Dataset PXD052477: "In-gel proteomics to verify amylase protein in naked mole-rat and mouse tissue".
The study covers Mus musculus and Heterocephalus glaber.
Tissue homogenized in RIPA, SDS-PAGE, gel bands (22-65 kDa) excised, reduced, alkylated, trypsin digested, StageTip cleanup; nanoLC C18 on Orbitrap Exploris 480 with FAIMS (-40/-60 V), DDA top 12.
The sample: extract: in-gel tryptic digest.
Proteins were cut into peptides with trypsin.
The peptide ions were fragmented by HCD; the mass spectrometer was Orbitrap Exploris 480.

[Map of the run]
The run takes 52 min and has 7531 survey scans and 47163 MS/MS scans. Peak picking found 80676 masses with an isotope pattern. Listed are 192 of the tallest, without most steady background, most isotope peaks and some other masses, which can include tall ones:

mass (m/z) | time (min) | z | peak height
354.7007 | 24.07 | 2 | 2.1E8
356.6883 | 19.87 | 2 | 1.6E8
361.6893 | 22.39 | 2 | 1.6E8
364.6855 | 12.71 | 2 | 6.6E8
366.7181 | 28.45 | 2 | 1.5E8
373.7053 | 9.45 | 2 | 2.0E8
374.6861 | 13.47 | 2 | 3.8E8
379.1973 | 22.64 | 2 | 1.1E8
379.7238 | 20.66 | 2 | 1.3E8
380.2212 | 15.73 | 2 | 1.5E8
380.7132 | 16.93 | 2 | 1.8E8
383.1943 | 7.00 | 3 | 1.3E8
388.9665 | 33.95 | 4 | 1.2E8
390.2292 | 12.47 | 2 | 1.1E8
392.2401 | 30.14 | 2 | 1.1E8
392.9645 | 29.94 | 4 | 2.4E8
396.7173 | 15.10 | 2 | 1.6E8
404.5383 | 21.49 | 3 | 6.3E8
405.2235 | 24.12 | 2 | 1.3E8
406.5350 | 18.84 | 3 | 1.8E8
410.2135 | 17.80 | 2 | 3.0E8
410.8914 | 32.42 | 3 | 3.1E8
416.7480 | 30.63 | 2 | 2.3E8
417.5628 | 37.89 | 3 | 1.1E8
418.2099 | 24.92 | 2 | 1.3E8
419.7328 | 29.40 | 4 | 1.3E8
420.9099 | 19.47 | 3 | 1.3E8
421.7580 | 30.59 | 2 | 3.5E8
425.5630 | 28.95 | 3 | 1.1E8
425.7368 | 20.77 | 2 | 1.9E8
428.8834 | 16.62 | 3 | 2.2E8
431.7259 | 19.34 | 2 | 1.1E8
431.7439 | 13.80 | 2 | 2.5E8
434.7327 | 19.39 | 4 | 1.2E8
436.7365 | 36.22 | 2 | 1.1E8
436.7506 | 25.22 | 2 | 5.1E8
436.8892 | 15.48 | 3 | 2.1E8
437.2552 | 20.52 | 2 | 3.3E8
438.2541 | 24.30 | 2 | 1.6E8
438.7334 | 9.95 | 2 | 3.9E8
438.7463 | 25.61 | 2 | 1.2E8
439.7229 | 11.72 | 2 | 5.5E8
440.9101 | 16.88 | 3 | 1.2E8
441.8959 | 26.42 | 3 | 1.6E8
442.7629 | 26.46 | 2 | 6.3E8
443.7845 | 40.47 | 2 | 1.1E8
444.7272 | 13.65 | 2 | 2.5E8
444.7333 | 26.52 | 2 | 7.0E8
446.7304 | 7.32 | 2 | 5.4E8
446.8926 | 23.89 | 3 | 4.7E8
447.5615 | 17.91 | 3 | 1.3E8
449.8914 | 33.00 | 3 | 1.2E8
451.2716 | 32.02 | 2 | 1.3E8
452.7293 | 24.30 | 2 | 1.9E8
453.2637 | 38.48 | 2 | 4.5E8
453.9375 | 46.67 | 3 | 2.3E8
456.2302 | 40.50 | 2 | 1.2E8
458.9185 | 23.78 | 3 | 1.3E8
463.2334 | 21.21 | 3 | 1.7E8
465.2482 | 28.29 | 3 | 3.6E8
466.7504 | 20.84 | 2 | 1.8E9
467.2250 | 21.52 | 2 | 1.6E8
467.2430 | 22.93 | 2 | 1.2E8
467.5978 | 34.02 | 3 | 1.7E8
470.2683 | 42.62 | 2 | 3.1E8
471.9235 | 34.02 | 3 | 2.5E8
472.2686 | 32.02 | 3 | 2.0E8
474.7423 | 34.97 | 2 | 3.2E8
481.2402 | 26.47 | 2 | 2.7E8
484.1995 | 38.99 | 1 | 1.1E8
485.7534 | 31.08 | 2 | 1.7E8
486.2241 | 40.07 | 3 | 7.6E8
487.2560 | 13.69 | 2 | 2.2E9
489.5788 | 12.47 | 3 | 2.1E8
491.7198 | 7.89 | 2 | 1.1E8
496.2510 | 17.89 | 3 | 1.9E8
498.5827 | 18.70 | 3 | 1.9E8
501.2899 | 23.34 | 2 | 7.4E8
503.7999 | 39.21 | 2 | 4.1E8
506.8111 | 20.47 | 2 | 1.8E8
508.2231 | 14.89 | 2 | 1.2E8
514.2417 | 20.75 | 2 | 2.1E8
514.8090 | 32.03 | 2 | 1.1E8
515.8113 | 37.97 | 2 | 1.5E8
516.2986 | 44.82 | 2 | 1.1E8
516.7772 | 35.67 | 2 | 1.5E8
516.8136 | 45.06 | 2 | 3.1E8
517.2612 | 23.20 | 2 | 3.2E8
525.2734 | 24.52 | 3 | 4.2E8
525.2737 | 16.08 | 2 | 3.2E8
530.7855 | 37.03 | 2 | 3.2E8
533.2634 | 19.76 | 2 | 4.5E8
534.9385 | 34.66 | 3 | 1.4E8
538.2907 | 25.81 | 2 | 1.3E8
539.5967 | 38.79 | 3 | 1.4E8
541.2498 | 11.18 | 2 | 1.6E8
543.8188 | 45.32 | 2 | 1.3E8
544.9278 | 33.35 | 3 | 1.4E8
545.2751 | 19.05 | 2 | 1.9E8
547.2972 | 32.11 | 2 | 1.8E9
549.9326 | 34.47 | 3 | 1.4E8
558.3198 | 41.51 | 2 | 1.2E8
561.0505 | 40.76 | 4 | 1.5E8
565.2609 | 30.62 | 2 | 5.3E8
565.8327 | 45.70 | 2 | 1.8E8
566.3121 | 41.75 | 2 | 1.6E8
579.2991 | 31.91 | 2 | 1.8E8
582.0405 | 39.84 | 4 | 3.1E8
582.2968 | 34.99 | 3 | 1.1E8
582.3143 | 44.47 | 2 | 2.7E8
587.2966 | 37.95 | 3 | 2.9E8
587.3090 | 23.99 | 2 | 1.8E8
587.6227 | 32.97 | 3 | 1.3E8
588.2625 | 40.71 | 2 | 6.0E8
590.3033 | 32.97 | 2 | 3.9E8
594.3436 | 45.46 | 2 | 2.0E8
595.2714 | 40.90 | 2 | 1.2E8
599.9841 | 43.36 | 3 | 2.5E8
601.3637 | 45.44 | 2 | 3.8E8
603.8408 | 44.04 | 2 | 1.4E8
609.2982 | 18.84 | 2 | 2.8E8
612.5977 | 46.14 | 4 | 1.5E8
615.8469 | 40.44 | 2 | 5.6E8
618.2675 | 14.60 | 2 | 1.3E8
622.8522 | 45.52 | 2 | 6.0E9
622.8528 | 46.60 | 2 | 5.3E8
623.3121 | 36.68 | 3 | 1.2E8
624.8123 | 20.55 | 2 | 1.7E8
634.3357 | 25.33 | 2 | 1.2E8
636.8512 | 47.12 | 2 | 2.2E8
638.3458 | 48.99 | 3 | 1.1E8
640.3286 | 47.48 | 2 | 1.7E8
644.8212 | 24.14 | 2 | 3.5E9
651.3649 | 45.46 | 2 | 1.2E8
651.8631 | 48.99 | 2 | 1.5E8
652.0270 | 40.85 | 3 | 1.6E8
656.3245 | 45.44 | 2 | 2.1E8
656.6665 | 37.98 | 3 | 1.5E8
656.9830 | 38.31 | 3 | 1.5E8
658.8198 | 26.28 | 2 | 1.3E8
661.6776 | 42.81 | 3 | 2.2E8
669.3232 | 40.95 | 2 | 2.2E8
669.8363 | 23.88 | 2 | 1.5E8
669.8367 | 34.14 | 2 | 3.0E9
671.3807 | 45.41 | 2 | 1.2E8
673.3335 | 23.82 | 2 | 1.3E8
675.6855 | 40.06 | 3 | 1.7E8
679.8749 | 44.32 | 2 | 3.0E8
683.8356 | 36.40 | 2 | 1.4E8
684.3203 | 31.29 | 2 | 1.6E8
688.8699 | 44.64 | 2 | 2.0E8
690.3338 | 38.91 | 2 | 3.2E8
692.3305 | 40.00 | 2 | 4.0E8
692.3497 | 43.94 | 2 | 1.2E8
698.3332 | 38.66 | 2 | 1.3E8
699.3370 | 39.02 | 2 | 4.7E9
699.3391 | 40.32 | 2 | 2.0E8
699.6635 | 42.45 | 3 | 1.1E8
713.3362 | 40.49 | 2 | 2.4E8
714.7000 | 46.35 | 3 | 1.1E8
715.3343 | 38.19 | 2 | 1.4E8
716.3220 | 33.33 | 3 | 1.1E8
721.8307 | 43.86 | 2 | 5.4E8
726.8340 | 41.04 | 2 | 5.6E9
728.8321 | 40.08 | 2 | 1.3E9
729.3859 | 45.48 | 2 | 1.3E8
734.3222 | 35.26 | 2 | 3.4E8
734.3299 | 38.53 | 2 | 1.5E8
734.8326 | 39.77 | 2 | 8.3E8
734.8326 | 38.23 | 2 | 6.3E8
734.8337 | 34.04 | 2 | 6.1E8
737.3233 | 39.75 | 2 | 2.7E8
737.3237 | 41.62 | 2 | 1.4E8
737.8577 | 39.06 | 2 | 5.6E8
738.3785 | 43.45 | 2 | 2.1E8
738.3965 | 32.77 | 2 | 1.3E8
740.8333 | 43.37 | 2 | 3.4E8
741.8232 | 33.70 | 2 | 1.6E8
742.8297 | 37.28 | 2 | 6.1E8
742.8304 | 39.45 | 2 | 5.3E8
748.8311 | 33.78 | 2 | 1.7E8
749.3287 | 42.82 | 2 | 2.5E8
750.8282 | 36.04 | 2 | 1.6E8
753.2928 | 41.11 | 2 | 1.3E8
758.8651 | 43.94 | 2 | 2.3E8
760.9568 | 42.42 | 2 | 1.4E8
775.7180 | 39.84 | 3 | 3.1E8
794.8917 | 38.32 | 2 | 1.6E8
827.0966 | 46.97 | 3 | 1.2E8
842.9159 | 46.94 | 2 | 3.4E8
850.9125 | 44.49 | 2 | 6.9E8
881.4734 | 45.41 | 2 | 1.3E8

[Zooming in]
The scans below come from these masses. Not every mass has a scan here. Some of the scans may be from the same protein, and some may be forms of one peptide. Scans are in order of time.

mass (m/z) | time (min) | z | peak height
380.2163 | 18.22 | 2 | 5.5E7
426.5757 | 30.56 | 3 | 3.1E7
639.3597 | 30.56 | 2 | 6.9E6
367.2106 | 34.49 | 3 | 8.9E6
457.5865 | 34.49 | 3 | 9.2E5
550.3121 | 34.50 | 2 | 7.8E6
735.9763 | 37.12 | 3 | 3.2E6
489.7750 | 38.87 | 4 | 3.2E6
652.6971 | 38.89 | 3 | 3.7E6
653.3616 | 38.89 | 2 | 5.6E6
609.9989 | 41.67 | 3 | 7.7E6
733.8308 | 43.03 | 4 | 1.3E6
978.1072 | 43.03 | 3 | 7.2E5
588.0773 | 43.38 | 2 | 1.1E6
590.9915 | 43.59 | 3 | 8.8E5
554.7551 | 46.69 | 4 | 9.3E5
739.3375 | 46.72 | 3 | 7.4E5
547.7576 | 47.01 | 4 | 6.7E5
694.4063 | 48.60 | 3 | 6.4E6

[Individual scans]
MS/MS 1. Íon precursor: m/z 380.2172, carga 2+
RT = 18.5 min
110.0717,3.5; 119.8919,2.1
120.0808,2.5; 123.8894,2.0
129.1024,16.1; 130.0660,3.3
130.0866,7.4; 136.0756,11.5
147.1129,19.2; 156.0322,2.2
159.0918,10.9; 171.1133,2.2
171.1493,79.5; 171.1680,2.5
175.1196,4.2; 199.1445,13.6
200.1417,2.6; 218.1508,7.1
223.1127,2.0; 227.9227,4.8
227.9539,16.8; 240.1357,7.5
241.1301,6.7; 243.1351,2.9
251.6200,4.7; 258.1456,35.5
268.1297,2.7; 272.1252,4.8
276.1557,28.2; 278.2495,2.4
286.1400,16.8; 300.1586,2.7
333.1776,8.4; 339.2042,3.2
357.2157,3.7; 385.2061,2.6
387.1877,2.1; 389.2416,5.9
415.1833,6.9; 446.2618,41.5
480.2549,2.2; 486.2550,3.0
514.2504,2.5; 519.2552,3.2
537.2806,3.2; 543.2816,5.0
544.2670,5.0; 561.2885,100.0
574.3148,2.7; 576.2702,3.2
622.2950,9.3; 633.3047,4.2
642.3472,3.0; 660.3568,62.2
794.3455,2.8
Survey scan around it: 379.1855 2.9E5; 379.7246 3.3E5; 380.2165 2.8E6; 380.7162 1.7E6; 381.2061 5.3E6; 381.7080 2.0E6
Best match: VVDGLEK (0.99)
Assigned peaks: y1 147.1129; y2 276.1557; y3 389.2416; y4 446.2618; y5 561.2885; y6 660.3568; b2 199.1445; y1-18 129.1024; y1-17 130.0866; y2-18 258.1456; y5-18 543.2816; y5-17 544.2670; y6-18 642.3472; a2 171.1493; internal-GL 171.1133; internal-LE 243.1351; internal-VDG 272.1252; internal-DGL 286.1400; internal-VDGL 385.2061; internal-DGLE 415.1833

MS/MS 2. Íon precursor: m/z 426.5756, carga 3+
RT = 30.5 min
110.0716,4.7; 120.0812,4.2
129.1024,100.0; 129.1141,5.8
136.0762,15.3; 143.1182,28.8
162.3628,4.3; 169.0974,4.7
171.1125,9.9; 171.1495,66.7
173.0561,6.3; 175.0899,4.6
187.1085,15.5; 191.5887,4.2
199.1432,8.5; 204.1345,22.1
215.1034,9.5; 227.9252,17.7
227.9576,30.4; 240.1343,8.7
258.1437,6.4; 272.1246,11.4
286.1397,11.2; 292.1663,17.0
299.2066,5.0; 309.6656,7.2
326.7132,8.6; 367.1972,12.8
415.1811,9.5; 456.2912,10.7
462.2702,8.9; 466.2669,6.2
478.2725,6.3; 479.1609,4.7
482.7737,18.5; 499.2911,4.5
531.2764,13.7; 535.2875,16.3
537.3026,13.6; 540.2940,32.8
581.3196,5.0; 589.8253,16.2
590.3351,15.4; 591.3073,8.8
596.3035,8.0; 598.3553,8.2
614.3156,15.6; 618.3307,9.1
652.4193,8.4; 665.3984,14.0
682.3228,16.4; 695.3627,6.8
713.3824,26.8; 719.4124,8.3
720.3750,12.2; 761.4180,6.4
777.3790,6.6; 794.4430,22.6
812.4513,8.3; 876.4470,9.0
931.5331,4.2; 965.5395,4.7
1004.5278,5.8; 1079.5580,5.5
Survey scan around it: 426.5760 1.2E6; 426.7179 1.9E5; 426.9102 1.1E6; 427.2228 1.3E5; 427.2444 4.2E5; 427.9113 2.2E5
Compared with scan 1, the neutral mass is about 518.29 Da heavier. The peaks in common include that scan's b2. Shifted by that mass: that scan's y1 to 665.3984 (y6 here), y2 to 794.4430 (y7 here).
Best match: VVDGLEKAVYKG (0.99)
Assigned peaks: y2 204.1345; y3 367.1972; y4 466.2669; y5 537.3026; y6 665.3984; y7 794.4430; y9(2+) 482.7737; y10(2+) 540.2940; y11(2+) 589.8253; b2 199.1432; b8 812.4513; y2-17 187.1085; a2 171.1495; internal-VDG 272.1246; internal-DGL 286.1397; internal-KAV 299.2066; internal-DGLE 415.1811; internal-KAVY 462.2702; imm Y 136.0762

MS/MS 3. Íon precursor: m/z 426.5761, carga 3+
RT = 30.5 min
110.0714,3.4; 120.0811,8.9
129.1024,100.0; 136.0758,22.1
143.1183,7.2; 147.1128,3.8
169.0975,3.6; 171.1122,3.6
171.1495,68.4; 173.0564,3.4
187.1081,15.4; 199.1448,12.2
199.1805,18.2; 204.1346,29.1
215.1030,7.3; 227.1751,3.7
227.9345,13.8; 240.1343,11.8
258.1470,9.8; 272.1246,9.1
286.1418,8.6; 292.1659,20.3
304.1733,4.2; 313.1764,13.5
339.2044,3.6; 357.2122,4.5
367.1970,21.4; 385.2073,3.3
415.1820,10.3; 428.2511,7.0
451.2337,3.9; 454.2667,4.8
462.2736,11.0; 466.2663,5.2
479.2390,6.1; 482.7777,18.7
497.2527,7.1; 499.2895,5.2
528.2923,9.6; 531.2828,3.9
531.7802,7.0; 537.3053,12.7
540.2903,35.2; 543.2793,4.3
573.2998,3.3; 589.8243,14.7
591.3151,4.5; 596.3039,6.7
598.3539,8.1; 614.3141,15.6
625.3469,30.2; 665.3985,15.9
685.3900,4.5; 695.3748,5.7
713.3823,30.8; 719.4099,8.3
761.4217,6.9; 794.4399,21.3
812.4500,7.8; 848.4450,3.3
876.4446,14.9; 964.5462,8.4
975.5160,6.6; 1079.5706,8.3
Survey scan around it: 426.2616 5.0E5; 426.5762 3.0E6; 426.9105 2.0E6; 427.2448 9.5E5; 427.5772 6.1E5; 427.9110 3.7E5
Same precursor as scan 2 and at about the same time. Recurring here: scan 2's y3, y4, y5, y6, y7, y9(2+), y10(2+) and y11(2+).
Best match: VVDGLEKAVYKG (0.99)
Assigned peaks: y2 204.1346; y3 367.1970; y4 466.2663; y5 537.3053; y6 665.3985; y7 794.4399; y8(2+) 454.2667; y9 964.5462; y9(2+) 482.7777; y10 1079.5706; y10(2+) 540.2903; y11(2+) 589.8243; b2 199.1448; b8 812.4500; y2-17 187.1081; y10-18(2+) 531.2828; y10-17(2+) 531.7802; a2 171.1495; internal-GL-28 143.1183; internal-GL 171.1122; internal-DG 173.0564; internal-VD 215.1030; internal-EK-18 240.1343; internal-EK 258.1470; internal-VDG 272.1246; internal-DGL 286.1418; internal-YK 292.1659; internal-VDGL 385.2073; internal-DGLE 415.1820; internal-GLEK 428.2511; internal-KAVY 462.2736; imm Y 136.0758

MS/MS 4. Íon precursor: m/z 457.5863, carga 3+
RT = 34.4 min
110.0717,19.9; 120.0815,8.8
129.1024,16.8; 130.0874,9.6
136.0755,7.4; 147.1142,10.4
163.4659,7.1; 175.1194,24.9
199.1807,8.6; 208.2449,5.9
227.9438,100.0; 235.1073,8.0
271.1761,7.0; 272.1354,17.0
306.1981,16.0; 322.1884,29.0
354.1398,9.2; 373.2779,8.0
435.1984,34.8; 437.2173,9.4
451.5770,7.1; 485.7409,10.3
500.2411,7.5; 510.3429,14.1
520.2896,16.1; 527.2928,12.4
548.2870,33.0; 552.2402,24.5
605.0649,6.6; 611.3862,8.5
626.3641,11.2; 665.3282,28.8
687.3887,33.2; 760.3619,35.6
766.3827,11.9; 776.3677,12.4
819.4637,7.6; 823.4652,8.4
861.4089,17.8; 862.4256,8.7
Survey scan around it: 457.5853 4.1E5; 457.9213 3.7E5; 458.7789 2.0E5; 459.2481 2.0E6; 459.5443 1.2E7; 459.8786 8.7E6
Best match: DRYLPDTHLLK (0.99)
Assigned peaks: y1 147.1142; y3 373.2779; y4 510.3429; y5 611.3862; y5(2+) 306.1981; y7 823.4652; b2 272.1354; b3 435.1984; b4 548.2870; b6 760.3619; b7 861.4089; y1-18 129.1024; y1-17 130.0874; a4 520.2896; p-18(3+) 451.5770; internal-DTH 354.1398; imm H 110.0717; imm Y 136.0755

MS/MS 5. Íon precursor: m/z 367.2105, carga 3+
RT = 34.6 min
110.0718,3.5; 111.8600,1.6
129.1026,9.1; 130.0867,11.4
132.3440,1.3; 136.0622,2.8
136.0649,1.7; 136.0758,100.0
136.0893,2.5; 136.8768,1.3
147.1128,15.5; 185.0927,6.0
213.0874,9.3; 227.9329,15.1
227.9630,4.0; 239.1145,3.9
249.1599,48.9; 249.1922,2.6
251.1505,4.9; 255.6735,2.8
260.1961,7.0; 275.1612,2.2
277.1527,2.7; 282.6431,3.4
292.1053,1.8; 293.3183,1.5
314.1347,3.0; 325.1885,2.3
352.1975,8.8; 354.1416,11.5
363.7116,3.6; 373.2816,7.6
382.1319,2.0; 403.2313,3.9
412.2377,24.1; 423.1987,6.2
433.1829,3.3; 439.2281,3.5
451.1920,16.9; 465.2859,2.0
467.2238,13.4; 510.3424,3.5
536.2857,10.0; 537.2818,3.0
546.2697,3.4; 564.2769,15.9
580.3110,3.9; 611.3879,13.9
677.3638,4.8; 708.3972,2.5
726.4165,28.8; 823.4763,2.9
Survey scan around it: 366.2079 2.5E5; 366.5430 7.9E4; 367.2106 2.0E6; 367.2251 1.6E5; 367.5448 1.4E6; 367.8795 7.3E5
Against scan 4, this peptide measures about 271.13 Da lighter. The peaks in common include scan 4's y1, y3, y4 and y5. Moved by the same mass: scan 4's b4 to 277.1527 (b2 here).
Best match: YLPDTHLLK (0.99)
Assigned peaks: y1 147.1128; y2 260.1961; y3 373.2816; y4 510.3424; y4(2+) 255.6735; y5 611.3879; y6 726.4165; y6(2+) 363.7116; y7(2+) 412.2377; y7(3+) 275.1612; b2 277.1527; y1-18 129.1026; y1-17 130.0867; y7-18(2+) 403.2313; a2 249.1599; internal-PD-28 185.0927; internal-PD 213.0874; internal-TH 239.1145; internal-HL 251.1505; internal-PDT 314.1347; internal-THL 352.1975; internal-DTH 354.1416; internal-PDTH 451.1920; internal-THLL 465.2859; internal-DTHL 467.2238; internal-PDTHL 564.2769; internal-PDTHLL 677.3638; imm H 110.0718; imm Y 136.0758

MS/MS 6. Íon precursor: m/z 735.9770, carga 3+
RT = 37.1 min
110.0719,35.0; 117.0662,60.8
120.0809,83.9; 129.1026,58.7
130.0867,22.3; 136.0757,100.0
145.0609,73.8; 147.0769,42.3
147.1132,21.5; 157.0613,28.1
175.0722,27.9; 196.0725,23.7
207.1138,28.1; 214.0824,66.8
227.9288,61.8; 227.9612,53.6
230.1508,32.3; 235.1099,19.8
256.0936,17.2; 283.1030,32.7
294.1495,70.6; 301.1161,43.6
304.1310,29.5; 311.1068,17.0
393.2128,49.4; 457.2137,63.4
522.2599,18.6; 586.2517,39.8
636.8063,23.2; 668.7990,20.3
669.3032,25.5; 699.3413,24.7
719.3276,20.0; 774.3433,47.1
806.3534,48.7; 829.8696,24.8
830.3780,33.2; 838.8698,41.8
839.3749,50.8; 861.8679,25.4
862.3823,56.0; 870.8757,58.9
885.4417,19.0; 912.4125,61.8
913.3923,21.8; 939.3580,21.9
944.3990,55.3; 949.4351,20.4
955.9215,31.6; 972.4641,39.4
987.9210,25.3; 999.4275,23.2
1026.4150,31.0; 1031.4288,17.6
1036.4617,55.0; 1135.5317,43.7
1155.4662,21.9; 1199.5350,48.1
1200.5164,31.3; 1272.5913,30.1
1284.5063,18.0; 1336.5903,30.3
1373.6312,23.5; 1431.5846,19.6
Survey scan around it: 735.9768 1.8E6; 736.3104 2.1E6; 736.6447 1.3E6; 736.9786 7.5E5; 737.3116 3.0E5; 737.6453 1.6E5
Best match: GSSSFEC(pam)THYSSYLEYM(ox)K (0.90)
Assigned peaks: y1 147.1132; y2 294.1495; y3 457.2137; y4 586.2517; y5 699.3413; y7 949.4351; y8 1036.4617; y9 1199.5350; y10 1336.5903; y10(2+) 668.7990; y11(2+) 719.3276; y12(2+) 806.3534; y13(2+) 870.8757; y14(2+) 944.3990; y15(2+) 987.9210; y16(2+) 1031.4288; b2 145.0609; y1-18 129.1026; y1-17 130.0867; y2-64 230.1508; y3-64 393.2128; y4-64 522.2599; y7-64 885.4417; y8-64 972.4641; y9-64 1135.5317; y10-64 1272.5913; y12-64(2+) 774.3433; y13-64(2+) 838.8698; y13-18(2+) 861.8679; y15-64(2+) 955.9215; b3-18 214.0824; b4-18 301.1161; a2 117.0662; internal-SS-28 147.0769; internal-SS-18 157.0613; internal-SS 175.0722; internal-SF-28 207.1138; internal-SF 235.1099; internal-YM(ox) 311.1068; imm H 110.0719; imm F 120.0809; imm Y 136.0757; y10(2+)+i 669.3032; y13-64(2+)+i 839.3749

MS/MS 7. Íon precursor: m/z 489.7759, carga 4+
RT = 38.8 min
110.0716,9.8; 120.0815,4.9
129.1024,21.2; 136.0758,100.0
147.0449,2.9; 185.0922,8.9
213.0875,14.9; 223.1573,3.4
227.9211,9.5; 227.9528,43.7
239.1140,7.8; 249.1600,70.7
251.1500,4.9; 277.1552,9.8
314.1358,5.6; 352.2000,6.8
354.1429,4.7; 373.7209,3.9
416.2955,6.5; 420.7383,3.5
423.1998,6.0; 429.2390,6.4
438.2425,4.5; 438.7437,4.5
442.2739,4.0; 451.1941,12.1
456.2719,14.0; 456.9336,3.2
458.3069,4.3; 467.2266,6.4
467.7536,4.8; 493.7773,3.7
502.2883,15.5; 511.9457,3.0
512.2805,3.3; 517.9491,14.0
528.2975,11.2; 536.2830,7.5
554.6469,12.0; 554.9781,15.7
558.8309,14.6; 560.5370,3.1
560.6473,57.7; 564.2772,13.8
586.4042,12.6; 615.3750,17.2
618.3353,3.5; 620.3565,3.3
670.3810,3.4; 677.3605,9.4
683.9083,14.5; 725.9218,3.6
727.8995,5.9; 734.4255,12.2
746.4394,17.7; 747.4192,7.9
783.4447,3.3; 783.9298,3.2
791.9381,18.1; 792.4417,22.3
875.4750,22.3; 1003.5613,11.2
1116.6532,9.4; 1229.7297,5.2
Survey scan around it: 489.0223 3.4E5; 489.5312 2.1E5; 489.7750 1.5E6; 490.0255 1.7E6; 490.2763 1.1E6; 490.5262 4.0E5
Compared with scan 5, the neutral mass is about 856.46 Da heavier. The peaks in common include scan 5's b2. Shifted by that mass, divided by the ion's charge: that scan's y1 to 1003.5613 (y8 here), y2 to 1116.6532 (y9 here), y3 to 1229.7297 (y10 here), y4(2+) to 683.9083 (y11(2+) here), y6(2+) to 791.9381 (y13(2+) here).
Best match: YLPDTHLLKEC(cam)GLLRK (0.99)
Assigned peaks: y3 416.2955; y5 586.4042; y6 746.4394; y6(2+) 373.7209; y7 875.4750; y7(2+) 438.2425; y8 1003.5613; y8(2+) 502.2883; y9 1116.6532; y9(2+) 558.8309; y10 1229.7297; y10(2+) 615.3750; y11(2+) 683.9083; y11(3+) 456.2719; y12(2+) 734.4255; y13(2+) 791.9381; y13(3+) 528.2975; y14(3+) 560.6473; y14(4+) 420.7383; b2 277.1552; y1-18 129.1024; y7-18(2+) 429.2390; y8-17(2+) 493.7773; y12-17(2+) 725.9218; a2 249.1600; internal-PD-28 185.0922; internal-PD 213.0875; internal-HL-28 223.1573; internal-TH 239.1140; internal-HL 251.1500; internal-PDT 314.1358; internal-THL 352.2000; internal-DTH 354.1429; internal-PDTH 451.1941; internal-DTHL 467.2266; internal-PDTHL 564.2772; internal-PDTHLL 677.3605; imm H 110.0716; imm Y 136.0758; y7(2+)+i 438.7437; y13(2+)+i 792.4417

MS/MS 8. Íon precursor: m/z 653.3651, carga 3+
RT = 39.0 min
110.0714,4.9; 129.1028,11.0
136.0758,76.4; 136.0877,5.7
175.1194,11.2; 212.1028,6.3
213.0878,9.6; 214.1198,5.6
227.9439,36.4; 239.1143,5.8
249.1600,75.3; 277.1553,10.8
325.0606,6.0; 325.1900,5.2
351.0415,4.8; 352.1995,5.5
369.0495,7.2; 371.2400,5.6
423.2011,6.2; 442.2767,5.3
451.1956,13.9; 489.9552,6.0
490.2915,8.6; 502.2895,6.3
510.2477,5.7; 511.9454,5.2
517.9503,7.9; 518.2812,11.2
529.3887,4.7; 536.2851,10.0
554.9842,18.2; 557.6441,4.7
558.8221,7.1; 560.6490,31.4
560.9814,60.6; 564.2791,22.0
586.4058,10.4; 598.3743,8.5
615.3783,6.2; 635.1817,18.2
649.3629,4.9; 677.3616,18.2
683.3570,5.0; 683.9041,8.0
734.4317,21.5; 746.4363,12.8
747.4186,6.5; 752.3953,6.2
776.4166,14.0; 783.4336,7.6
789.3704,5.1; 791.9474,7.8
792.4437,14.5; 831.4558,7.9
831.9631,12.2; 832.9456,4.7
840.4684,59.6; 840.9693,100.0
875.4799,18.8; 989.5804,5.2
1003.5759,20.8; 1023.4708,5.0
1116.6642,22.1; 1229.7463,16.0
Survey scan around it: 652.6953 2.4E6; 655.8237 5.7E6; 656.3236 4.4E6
Best match: YLPDTHLLKEC(cam)GLLRK at M+2 (0.99)
Assigned peaks: y4 529.3887; y5 586.4058; y6 746.4363; y7 875.4799; y8 1003.5759; y8(2+) 502.2895; y9 1116.6642; y10 1229.7463; y10(2+) 615.3783; y11(2+) 683.9041; y12(2+) 734.4317; y13(2+) 791.9474; y14(2+) 840.4684; y14(3+) 560.6490; b2 277.1553; y1-18 129.1028; y13-17(2+) 783.4336; y14-18(2+) 831.4558; y14-17(2+) 831.9631; a2 249.1600; internal-PD 213.0878; internal-TH 239.1143; internal-THL 352.1995; internal-PDTH 451.1956; internal-PDTHL 564.2791; internal-PDTHLL 677.3616; imm H 110.0714; imm Y 136.0758; y14(3+)+i 560.9814; y13(2+)+i 792.4437; y14(2+)+i 840.9693

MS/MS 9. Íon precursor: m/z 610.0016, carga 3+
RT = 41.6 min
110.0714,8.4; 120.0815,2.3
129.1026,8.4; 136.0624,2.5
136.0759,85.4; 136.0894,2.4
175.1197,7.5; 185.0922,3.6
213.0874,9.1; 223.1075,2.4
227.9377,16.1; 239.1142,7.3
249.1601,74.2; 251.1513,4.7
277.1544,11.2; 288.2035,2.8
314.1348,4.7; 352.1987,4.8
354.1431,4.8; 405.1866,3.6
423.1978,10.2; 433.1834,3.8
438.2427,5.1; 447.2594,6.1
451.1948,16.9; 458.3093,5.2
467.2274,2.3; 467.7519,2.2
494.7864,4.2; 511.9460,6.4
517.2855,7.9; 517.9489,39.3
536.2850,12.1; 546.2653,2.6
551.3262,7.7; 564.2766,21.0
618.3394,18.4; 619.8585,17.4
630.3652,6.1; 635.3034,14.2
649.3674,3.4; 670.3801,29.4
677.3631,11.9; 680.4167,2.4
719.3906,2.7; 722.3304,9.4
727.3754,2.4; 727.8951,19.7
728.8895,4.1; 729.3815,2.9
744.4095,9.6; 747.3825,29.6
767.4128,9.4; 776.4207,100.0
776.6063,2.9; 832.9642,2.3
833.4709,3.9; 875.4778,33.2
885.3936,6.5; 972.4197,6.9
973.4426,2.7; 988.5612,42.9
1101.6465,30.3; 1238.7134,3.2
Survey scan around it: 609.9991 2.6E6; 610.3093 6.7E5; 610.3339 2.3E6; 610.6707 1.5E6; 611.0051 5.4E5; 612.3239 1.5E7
Compared with scan 7, this peptide measures about 128.09 Da lighter. Recurring here: that scan's b2. Moved by the same mass: that scan's y3 to 288.2035 (y2 here), y5 to 458.3093 (y4 here), y6 to 618.3394 (y5 here), y7 to 747.3825 (y6 here), y8 to 875.4778 (y7 here).
Best match: YLPDTHLLKEC(cam)GLLR (0.99)
Assigned peaks: y1 175.1197; y2 288.2035; y4 458.3093; y5 618.3394; y6 747.3825; y7 875.4778; y7(2+) 438.2427; y8 988.5612; y8(2+) 494.7864; y9 1101.6465; y9(2+) 551.3262; y10 1238.7134; y10(2+) 619.8585; y11(2+) 670.3801; y12(2+) 727.8951; y13(2+) 776.4207; y13(3+) 517.9489; y14(2+) 832.9642; b2 277.1544; y13-18(2+) 767.4128; a2 249.1601; internal-PD-28 185.0922; internal-PD 213.0874; internal-TH 239.1142; internal-HL 251.1513; internal-PDT 314.1348; internal-THL 352.1987; internal-DTH 354.1431; internal-PDTH 451.1948; internal-DTHL 467.2274; internal-PDTHL 564.2766; internal-PDTHLL 677.3631; imm H 110.0714; imm Y 136.0759; y14(2+)+i 833.4709

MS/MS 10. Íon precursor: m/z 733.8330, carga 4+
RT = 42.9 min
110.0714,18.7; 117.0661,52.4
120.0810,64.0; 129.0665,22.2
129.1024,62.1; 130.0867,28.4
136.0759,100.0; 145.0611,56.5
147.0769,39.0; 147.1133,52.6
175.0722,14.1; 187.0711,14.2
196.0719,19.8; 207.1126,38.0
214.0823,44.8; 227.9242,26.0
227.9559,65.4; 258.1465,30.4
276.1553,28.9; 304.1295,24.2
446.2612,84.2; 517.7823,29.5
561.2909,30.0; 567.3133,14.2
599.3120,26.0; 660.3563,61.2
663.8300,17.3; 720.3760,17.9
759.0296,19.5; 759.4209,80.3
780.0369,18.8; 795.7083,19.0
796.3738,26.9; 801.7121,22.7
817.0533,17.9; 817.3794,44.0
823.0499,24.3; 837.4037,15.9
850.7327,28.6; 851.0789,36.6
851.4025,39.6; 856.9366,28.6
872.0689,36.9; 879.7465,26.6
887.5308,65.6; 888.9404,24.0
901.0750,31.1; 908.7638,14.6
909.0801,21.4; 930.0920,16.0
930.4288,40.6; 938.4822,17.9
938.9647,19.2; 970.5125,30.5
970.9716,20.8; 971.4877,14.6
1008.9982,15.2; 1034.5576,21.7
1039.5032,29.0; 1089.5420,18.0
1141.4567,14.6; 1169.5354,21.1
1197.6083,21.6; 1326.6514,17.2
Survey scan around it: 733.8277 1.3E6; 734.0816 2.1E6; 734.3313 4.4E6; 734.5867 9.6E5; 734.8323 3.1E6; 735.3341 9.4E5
Compared with scan 6, the neutral mass is about 726.39 Da heavier. The peaks in common include that scan's b2 and y1. Moved by the same mass, divided by the ion's charge: that scan's y12(2+) to 1169.5354 (y19(2+) here).
Best match: GSSSFEC(cam)THYSSYLEYM(ox)KVVDGLEK (0.99)
Assigned peaks: y1 147.1133; y2 276.1553; y4 446.2612; y5 561.2909; y6 660.3563; y7 759.4209; y8 887.5308; y9 1034.5576; y9(2+) 517.7823; y10 1197.6083; y10(2+) 599.3120; y11 1326.6514; y11(2+) 663.8300; y12(2+) 720.3760; y15(2+) 888.9404; y18(2+) 1089.5420; y19(2+) 1169.5354; y19(3+) 780.0369; y20(3+) 823.0499; y21(3+) 872.0689; y22(3+) 901.0750; y23(3+) 930.0920; b2 145.0611; y1-18 129.1024; y1-17 130.0867; y2-18 258.1465; y10-64(2+) 567.3133; y15-64(2+) 856.9366; b3-18 214.0823; a2 117.0661; internal-SS-28 147.0769; internal-SS 175.0722; imm H 110.0714; imm F 120.0810; imm Y 136.0759; y23(3+)+i 930.4288

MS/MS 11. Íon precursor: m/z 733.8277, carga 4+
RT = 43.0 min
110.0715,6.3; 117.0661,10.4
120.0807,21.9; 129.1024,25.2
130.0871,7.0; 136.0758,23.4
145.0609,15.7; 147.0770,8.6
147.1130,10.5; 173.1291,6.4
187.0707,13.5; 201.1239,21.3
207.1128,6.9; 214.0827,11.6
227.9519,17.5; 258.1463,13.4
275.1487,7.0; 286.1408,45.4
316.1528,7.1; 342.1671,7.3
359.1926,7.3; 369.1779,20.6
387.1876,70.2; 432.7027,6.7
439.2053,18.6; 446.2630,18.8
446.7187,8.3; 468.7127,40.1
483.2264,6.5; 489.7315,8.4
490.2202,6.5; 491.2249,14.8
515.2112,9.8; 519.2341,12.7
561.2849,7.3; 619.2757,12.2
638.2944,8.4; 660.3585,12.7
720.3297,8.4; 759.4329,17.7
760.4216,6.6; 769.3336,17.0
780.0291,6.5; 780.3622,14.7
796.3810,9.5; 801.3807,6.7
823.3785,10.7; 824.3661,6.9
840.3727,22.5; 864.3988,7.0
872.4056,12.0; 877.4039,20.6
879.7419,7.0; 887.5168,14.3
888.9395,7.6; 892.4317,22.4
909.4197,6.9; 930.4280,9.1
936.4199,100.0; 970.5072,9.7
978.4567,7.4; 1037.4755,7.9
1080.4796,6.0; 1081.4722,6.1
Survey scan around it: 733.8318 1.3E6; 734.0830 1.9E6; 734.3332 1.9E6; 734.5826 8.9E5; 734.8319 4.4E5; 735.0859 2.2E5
Same precursor as scan 10 and at about the same time. Recurring here: scan 10's y1, y4, y5, y6, y7, y8, y15(2+) and y19(3+).
Best match: GSSSFEC(cam)THYSSYLEYM(ox)KVVDGLEK (0.90)
Assigned peaks: y1 147.1130; y4 446.2630; y5 561.2849; y6 660.3585; y7 759.4329; y8 887.5168; y15(2+) 888.9395; y19(3+) 780.0291; b2 145.0609; y1-18 129.1024; y1-17 130.0871; y2-18 258.1463; b3-18 214.0827; a2 117.0661; internal-DGL 286.1408; imm H 110.0715; imm F 120.0807; imm Y 136.0758; y19(3+)+i 780.3622

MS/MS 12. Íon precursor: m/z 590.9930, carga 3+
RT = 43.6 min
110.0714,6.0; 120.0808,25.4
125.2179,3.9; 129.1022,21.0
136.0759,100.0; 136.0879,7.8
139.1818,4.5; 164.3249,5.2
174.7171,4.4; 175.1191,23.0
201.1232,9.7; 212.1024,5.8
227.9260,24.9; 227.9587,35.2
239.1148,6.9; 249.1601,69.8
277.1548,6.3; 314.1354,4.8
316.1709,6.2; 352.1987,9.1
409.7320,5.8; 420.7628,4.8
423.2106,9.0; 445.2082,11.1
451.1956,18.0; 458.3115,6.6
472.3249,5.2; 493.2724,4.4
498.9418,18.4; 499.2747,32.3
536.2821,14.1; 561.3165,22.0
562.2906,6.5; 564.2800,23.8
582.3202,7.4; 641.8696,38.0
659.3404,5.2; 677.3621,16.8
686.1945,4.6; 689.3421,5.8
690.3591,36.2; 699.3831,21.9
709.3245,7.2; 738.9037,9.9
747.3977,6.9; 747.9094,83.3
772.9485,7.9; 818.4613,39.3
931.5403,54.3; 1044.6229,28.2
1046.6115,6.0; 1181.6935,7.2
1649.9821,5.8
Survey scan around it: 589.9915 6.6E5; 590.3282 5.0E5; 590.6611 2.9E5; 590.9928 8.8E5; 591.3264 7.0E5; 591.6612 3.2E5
Compared with scan 9, the neutral mass is about 57.03 Da lighter. The peaks in common include that scan's b2, y1 and y4. Shifted by that mass, divided by the ion's charge: scan 9's y5 to 561.3165, y6 to 690.3591, y7 to 818.4613, y7(2+) to 409.7320, y8 to 931.5403.
Best match: YLPDTHLLKECGLLR (0.99)
Assigned peaks: y1 175.1191; y4 458.3115; y5 561.3165; y6 690.3591; y7 818.4613; y7(2+) 409.7320; y8 931.5403; y9 1044.6229; y10 1181.6935; y11(2+) 641.8696; y12(2+) 699.3831; y13(2+) 747.9094; y13(3+) 498.9418; b2 277.1548; y13-18(2+) 738.9037; b6-18 709.3245; a2 249.1601; internal-TH 239.1148; internal-PDT 314.1354; internal-THL 352.1987; internal-PDTH 451.1956; internal-PDTHL 564.2800; internal-PDTHLL 677.3621; imm H 110.0714; imm Y 136.0759; y13(3+)+i 499.2747

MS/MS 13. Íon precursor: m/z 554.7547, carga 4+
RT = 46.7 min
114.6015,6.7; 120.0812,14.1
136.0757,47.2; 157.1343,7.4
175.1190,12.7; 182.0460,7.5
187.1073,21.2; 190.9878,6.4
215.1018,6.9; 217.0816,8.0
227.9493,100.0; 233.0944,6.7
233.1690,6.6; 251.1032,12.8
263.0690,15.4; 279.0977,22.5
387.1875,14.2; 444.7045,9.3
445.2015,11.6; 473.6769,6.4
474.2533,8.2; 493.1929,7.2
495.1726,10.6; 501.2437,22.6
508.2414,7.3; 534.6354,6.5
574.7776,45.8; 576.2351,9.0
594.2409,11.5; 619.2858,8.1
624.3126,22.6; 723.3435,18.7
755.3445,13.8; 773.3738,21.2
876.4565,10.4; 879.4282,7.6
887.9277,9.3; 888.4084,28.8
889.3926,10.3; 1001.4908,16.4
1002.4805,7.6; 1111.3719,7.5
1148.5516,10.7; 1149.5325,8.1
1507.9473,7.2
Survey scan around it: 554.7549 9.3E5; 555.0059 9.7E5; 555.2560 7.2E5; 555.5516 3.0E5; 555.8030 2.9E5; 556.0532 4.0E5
Best match: YDVDTLDM(ox)VFLDHW(diox)KDR (0.85)
Assigned peaks: y1 175.1190; y5 773.3738; y5(2+) 387.1875; y6(2+) 444.7045; y7(2+) 501.2437; y8 1148.5516; y8(2+) 574.7776; y9(2+) 624.3126; y11(2+) 755.3445; b2 279.0977; b4 493.1929; b5 594.2409; y4-17 619.2858; y11-64(2+) 723.3435; b5-18 576.2351; a2 251.1032; internal-DV-28 187.1073; internal-DV 215.1018; internal-DT 217.0816; internal-DM(ox) 263.0690; imm F 120.0812; imm Y 136.0757

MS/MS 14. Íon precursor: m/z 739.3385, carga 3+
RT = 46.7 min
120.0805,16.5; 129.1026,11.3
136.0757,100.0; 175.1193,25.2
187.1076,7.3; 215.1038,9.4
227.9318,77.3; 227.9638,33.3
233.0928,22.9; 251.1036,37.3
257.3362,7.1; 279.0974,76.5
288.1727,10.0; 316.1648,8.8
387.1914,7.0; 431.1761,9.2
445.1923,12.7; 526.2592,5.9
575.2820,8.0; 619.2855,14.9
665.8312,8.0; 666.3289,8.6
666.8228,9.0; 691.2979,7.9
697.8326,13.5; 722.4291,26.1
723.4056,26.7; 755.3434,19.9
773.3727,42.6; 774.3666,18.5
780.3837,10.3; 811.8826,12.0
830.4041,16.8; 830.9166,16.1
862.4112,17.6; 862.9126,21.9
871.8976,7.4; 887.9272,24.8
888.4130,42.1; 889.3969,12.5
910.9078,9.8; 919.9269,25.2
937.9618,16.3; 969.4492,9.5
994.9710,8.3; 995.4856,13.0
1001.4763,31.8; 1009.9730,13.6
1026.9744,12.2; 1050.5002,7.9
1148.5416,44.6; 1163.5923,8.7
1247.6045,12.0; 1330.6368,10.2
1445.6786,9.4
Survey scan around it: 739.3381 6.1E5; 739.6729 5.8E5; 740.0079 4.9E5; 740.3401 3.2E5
Same neutral mass as scan 13, at another charge and at about the same time. The peaks in common include that scan's b2, y1, y5, y5(2+), y8 and y11(2+).
Best match: YDVDTLDM(ox)VFLDHW(diox)KDR (0.85)
Assigned peaks: y1 175.1193; y5 773.3727; y5(2+) 387.1914; y6 888.4130; y7 1001.4763; y8 1148.5416; y9 1247.6045; y10(2+) 697.8326; y11(2+) 755.3434; y12(2+) 811.8826; y13(2+) 862.4112; y14(2+) 919.9269; y15(2+) 969.4492; y16(2+) 1026.9744; b2 279.0974; y4-17 619.2855; y10-64(2+) 665.8312; y11-64 1445.6786; y14-64(2+) 887.9272; y14-18(2+) 910.9078; y16-64(2+) 994.9710; a2 251.1036; internal-DV-28 187.1076; internal-DV 215.1038; internal-DVDT 431.1761; internal-DTLD 445.1923; imm F 120.0805; imm Y 136.0757; y10-64(2+)+i 666.3289; y13(2+)+i 862.9126

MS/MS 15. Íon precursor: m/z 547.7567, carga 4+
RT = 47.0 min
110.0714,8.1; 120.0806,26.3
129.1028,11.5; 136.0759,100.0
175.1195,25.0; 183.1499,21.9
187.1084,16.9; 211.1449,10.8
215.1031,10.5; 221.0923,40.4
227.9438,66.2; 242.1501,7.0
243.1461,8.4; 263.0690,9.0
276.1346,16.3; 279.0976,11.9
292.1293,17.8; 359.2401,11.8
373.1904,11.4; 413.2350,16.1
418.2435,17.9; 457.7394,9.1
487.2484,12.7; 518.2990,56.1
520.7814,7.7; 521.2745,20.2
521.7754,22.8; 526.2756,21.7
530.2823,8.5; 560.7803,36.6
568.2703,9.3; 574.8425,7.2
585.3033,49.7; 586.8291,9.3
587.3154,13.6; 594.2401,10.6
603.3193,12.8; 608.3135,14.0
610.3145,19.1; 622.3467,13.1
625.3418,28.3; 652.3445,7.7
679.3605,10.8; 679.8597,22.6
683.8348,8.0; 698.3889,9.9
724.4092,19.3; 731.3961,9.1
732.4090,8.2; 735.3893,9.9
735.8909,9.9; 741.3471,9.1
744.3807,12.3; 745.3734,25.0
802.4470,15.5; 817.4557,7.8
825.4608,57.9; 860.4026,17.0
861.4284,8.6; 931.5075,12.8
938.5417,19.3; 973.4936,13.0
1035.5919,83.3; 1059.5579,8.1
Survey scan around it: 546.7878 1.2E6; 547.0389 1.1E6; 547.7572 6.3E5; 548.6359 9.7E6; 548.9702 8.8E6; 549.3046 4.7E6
Against scan 13, this peptide measures about 27.99 Da lighter. The peaks in common include that scan's b2, b5 and y1. Shifted by that mass, divided by the ion's charge: scan 13's y5 to 745.3734, y5(2+) to 373.1904, y7(2+) to 487.2484, y8(2+) to 560.7803, y9(2+) to 610.3145.
Best match: YDVDTLDM(ox)VFLDHW(kyn)KDR (0.90)
Assigned peaks: y1 175.1195; y3 418.2435; y4 608.3135; y5 745.3734; y5(2+) 373.1904; y6 860.4026; y7 973.4936; y7(2+) 487.2484; y8(2+) 560.7803; y9(2+) 610.3145; y10(2+) 683.8348; y11(2+) 741.3471; b2 279.0976; b5 594.2401; imm H 110.0714; imm F 120.0806; imm Y 136.0759

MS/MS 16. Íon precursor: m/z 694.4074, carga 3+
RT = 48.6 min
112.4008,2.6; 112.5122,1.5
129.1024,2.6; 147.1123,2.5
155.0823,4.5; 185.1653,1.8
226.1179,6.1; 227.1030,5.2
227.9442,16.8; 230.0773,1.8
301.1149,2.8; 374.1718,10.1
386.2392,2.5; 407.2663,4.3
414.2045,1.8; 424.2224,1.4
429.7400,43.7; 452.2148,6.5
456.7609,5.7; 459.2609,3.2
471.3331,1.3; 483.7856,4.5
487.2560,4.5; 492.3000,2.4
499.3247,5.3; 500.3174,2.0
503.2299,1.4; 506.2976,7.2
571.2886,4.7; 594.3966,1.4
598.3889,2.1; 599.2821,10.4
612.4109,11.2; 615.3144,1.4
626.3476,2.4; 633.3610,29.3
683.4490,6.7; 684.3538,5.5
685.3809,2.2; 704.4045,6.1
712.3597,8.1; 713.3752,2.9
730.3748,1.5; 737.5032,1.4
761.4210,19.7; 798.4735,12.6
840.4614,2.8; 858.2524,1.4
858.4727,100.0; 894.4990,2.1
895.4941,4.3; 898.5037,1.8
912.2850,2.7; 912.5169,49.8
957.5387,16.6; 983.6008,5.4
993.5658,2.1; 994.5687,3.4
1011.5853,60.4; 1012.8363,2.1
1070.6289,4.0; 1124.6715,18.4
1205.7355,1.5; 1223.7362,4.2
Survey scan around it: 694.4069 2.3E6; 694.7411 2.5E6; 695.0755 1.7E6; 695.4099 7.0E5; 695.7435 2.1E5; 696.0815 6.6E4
Best match: KGTVLLADNVIVPGAPEFLK (0.99)
Assigned peaks: y1 147.1123; y3 407.2663; y5 633.3610; y6 704.4045; y7 761.4210; y8 858.4727; y8(2+) 429.7400; y9 957.5387; y10 1070.6289; b4 386.2392; b5 499.3247; b6 612.4109; b7 683.4490; b8 798.4735; b9 912.5169; b9(2+) 456.7609; b10 1011.5853; b10(2+) 506.2976; b11 1124.6715; b12 1223.7362; y1-18 129.1024; y8-18 840.4614; b6-18 594.3966; b9-18 894.4990; b9-17 895.4941; b10-18 993.5658; b10-17 994.5687; b12-18 1205.7355; a5 471.3331; internal-PG 155.0823; internal-PGA 226.1179; internal-PE 227.1030; internal-DN 230.0773; internal-ADN 301.1149; internal-PEF 374.1718; internal-PGAPE 452.2148; internal-PEFL 487.2560; internal-PGAPEF 599.2821

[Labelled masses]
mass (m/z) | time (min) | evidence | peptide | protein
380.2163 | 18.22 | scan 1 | VVDGLEK | Comt
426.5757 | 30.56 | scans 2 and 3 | VVDGLEKAVYKG | Comt
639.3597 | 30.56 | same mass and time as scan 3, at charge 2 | VVDGLEKAVYKG | Comt
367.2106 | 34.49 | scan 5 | YLPDTHLLK | Comt
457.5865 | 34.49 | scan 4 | DRYLPDTHLLK | Comt
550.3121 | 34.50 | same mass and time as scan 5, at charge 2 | YLPDTHLLK | Comt
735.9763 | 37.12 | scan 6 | GSSSFEC(pam)THYSSYLEYM(ox)K | Comt
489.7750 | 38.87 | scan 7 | YLPDTHLLKEC(cam)GLLRK | Comt
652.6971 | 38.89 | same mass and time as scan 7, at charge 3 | YLPDTHLLKEC(cam)GLLRK | Comt
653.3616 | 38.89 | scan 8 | YLPDTHLLKEC(cam)GLLRK at M+2 | Comt
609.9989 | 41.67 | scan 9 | YLPDTHLLKEC(cam)GLLR | Comt
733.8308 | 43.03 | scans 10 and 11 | GSSSFEC(cam)THYSSYLEYM(ox)KVVDGLEK | Comt
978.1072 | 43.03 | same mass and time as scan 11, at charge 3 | GSSSFEC(cam)THYSSYLEYM(ox)KVVDGLEK | Comt
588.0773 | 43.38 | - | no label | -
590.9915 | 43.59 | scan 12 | YLPDTHLLKECGLLR | Comt
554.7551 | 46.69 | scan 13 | YDVDTLDM(ox)VFLDHW(diox)KDR | Comt
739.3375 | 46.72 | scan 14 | YDVDTLDM(ox)VFLDHW(diox)KDR | Comt
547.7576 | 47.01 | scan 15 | YDVDTLDM(ox)VFLDHW(kyn)KDR | Comt
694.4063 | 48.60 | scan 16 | KGTVLLADNVIVPGAPEFLK | Comt

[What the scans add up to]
- Scans 1, 2, 3, 4, 5, 6, 7, 8, 9, 10, 11, 12, 13, 14, 15 and 16: 10 peptides of Catechol O-methyltransferase (Comt, A0AAX6QW47, Heterocephalus glaber). These scans cover residues 179-230 and 234-263 of its 263 residues.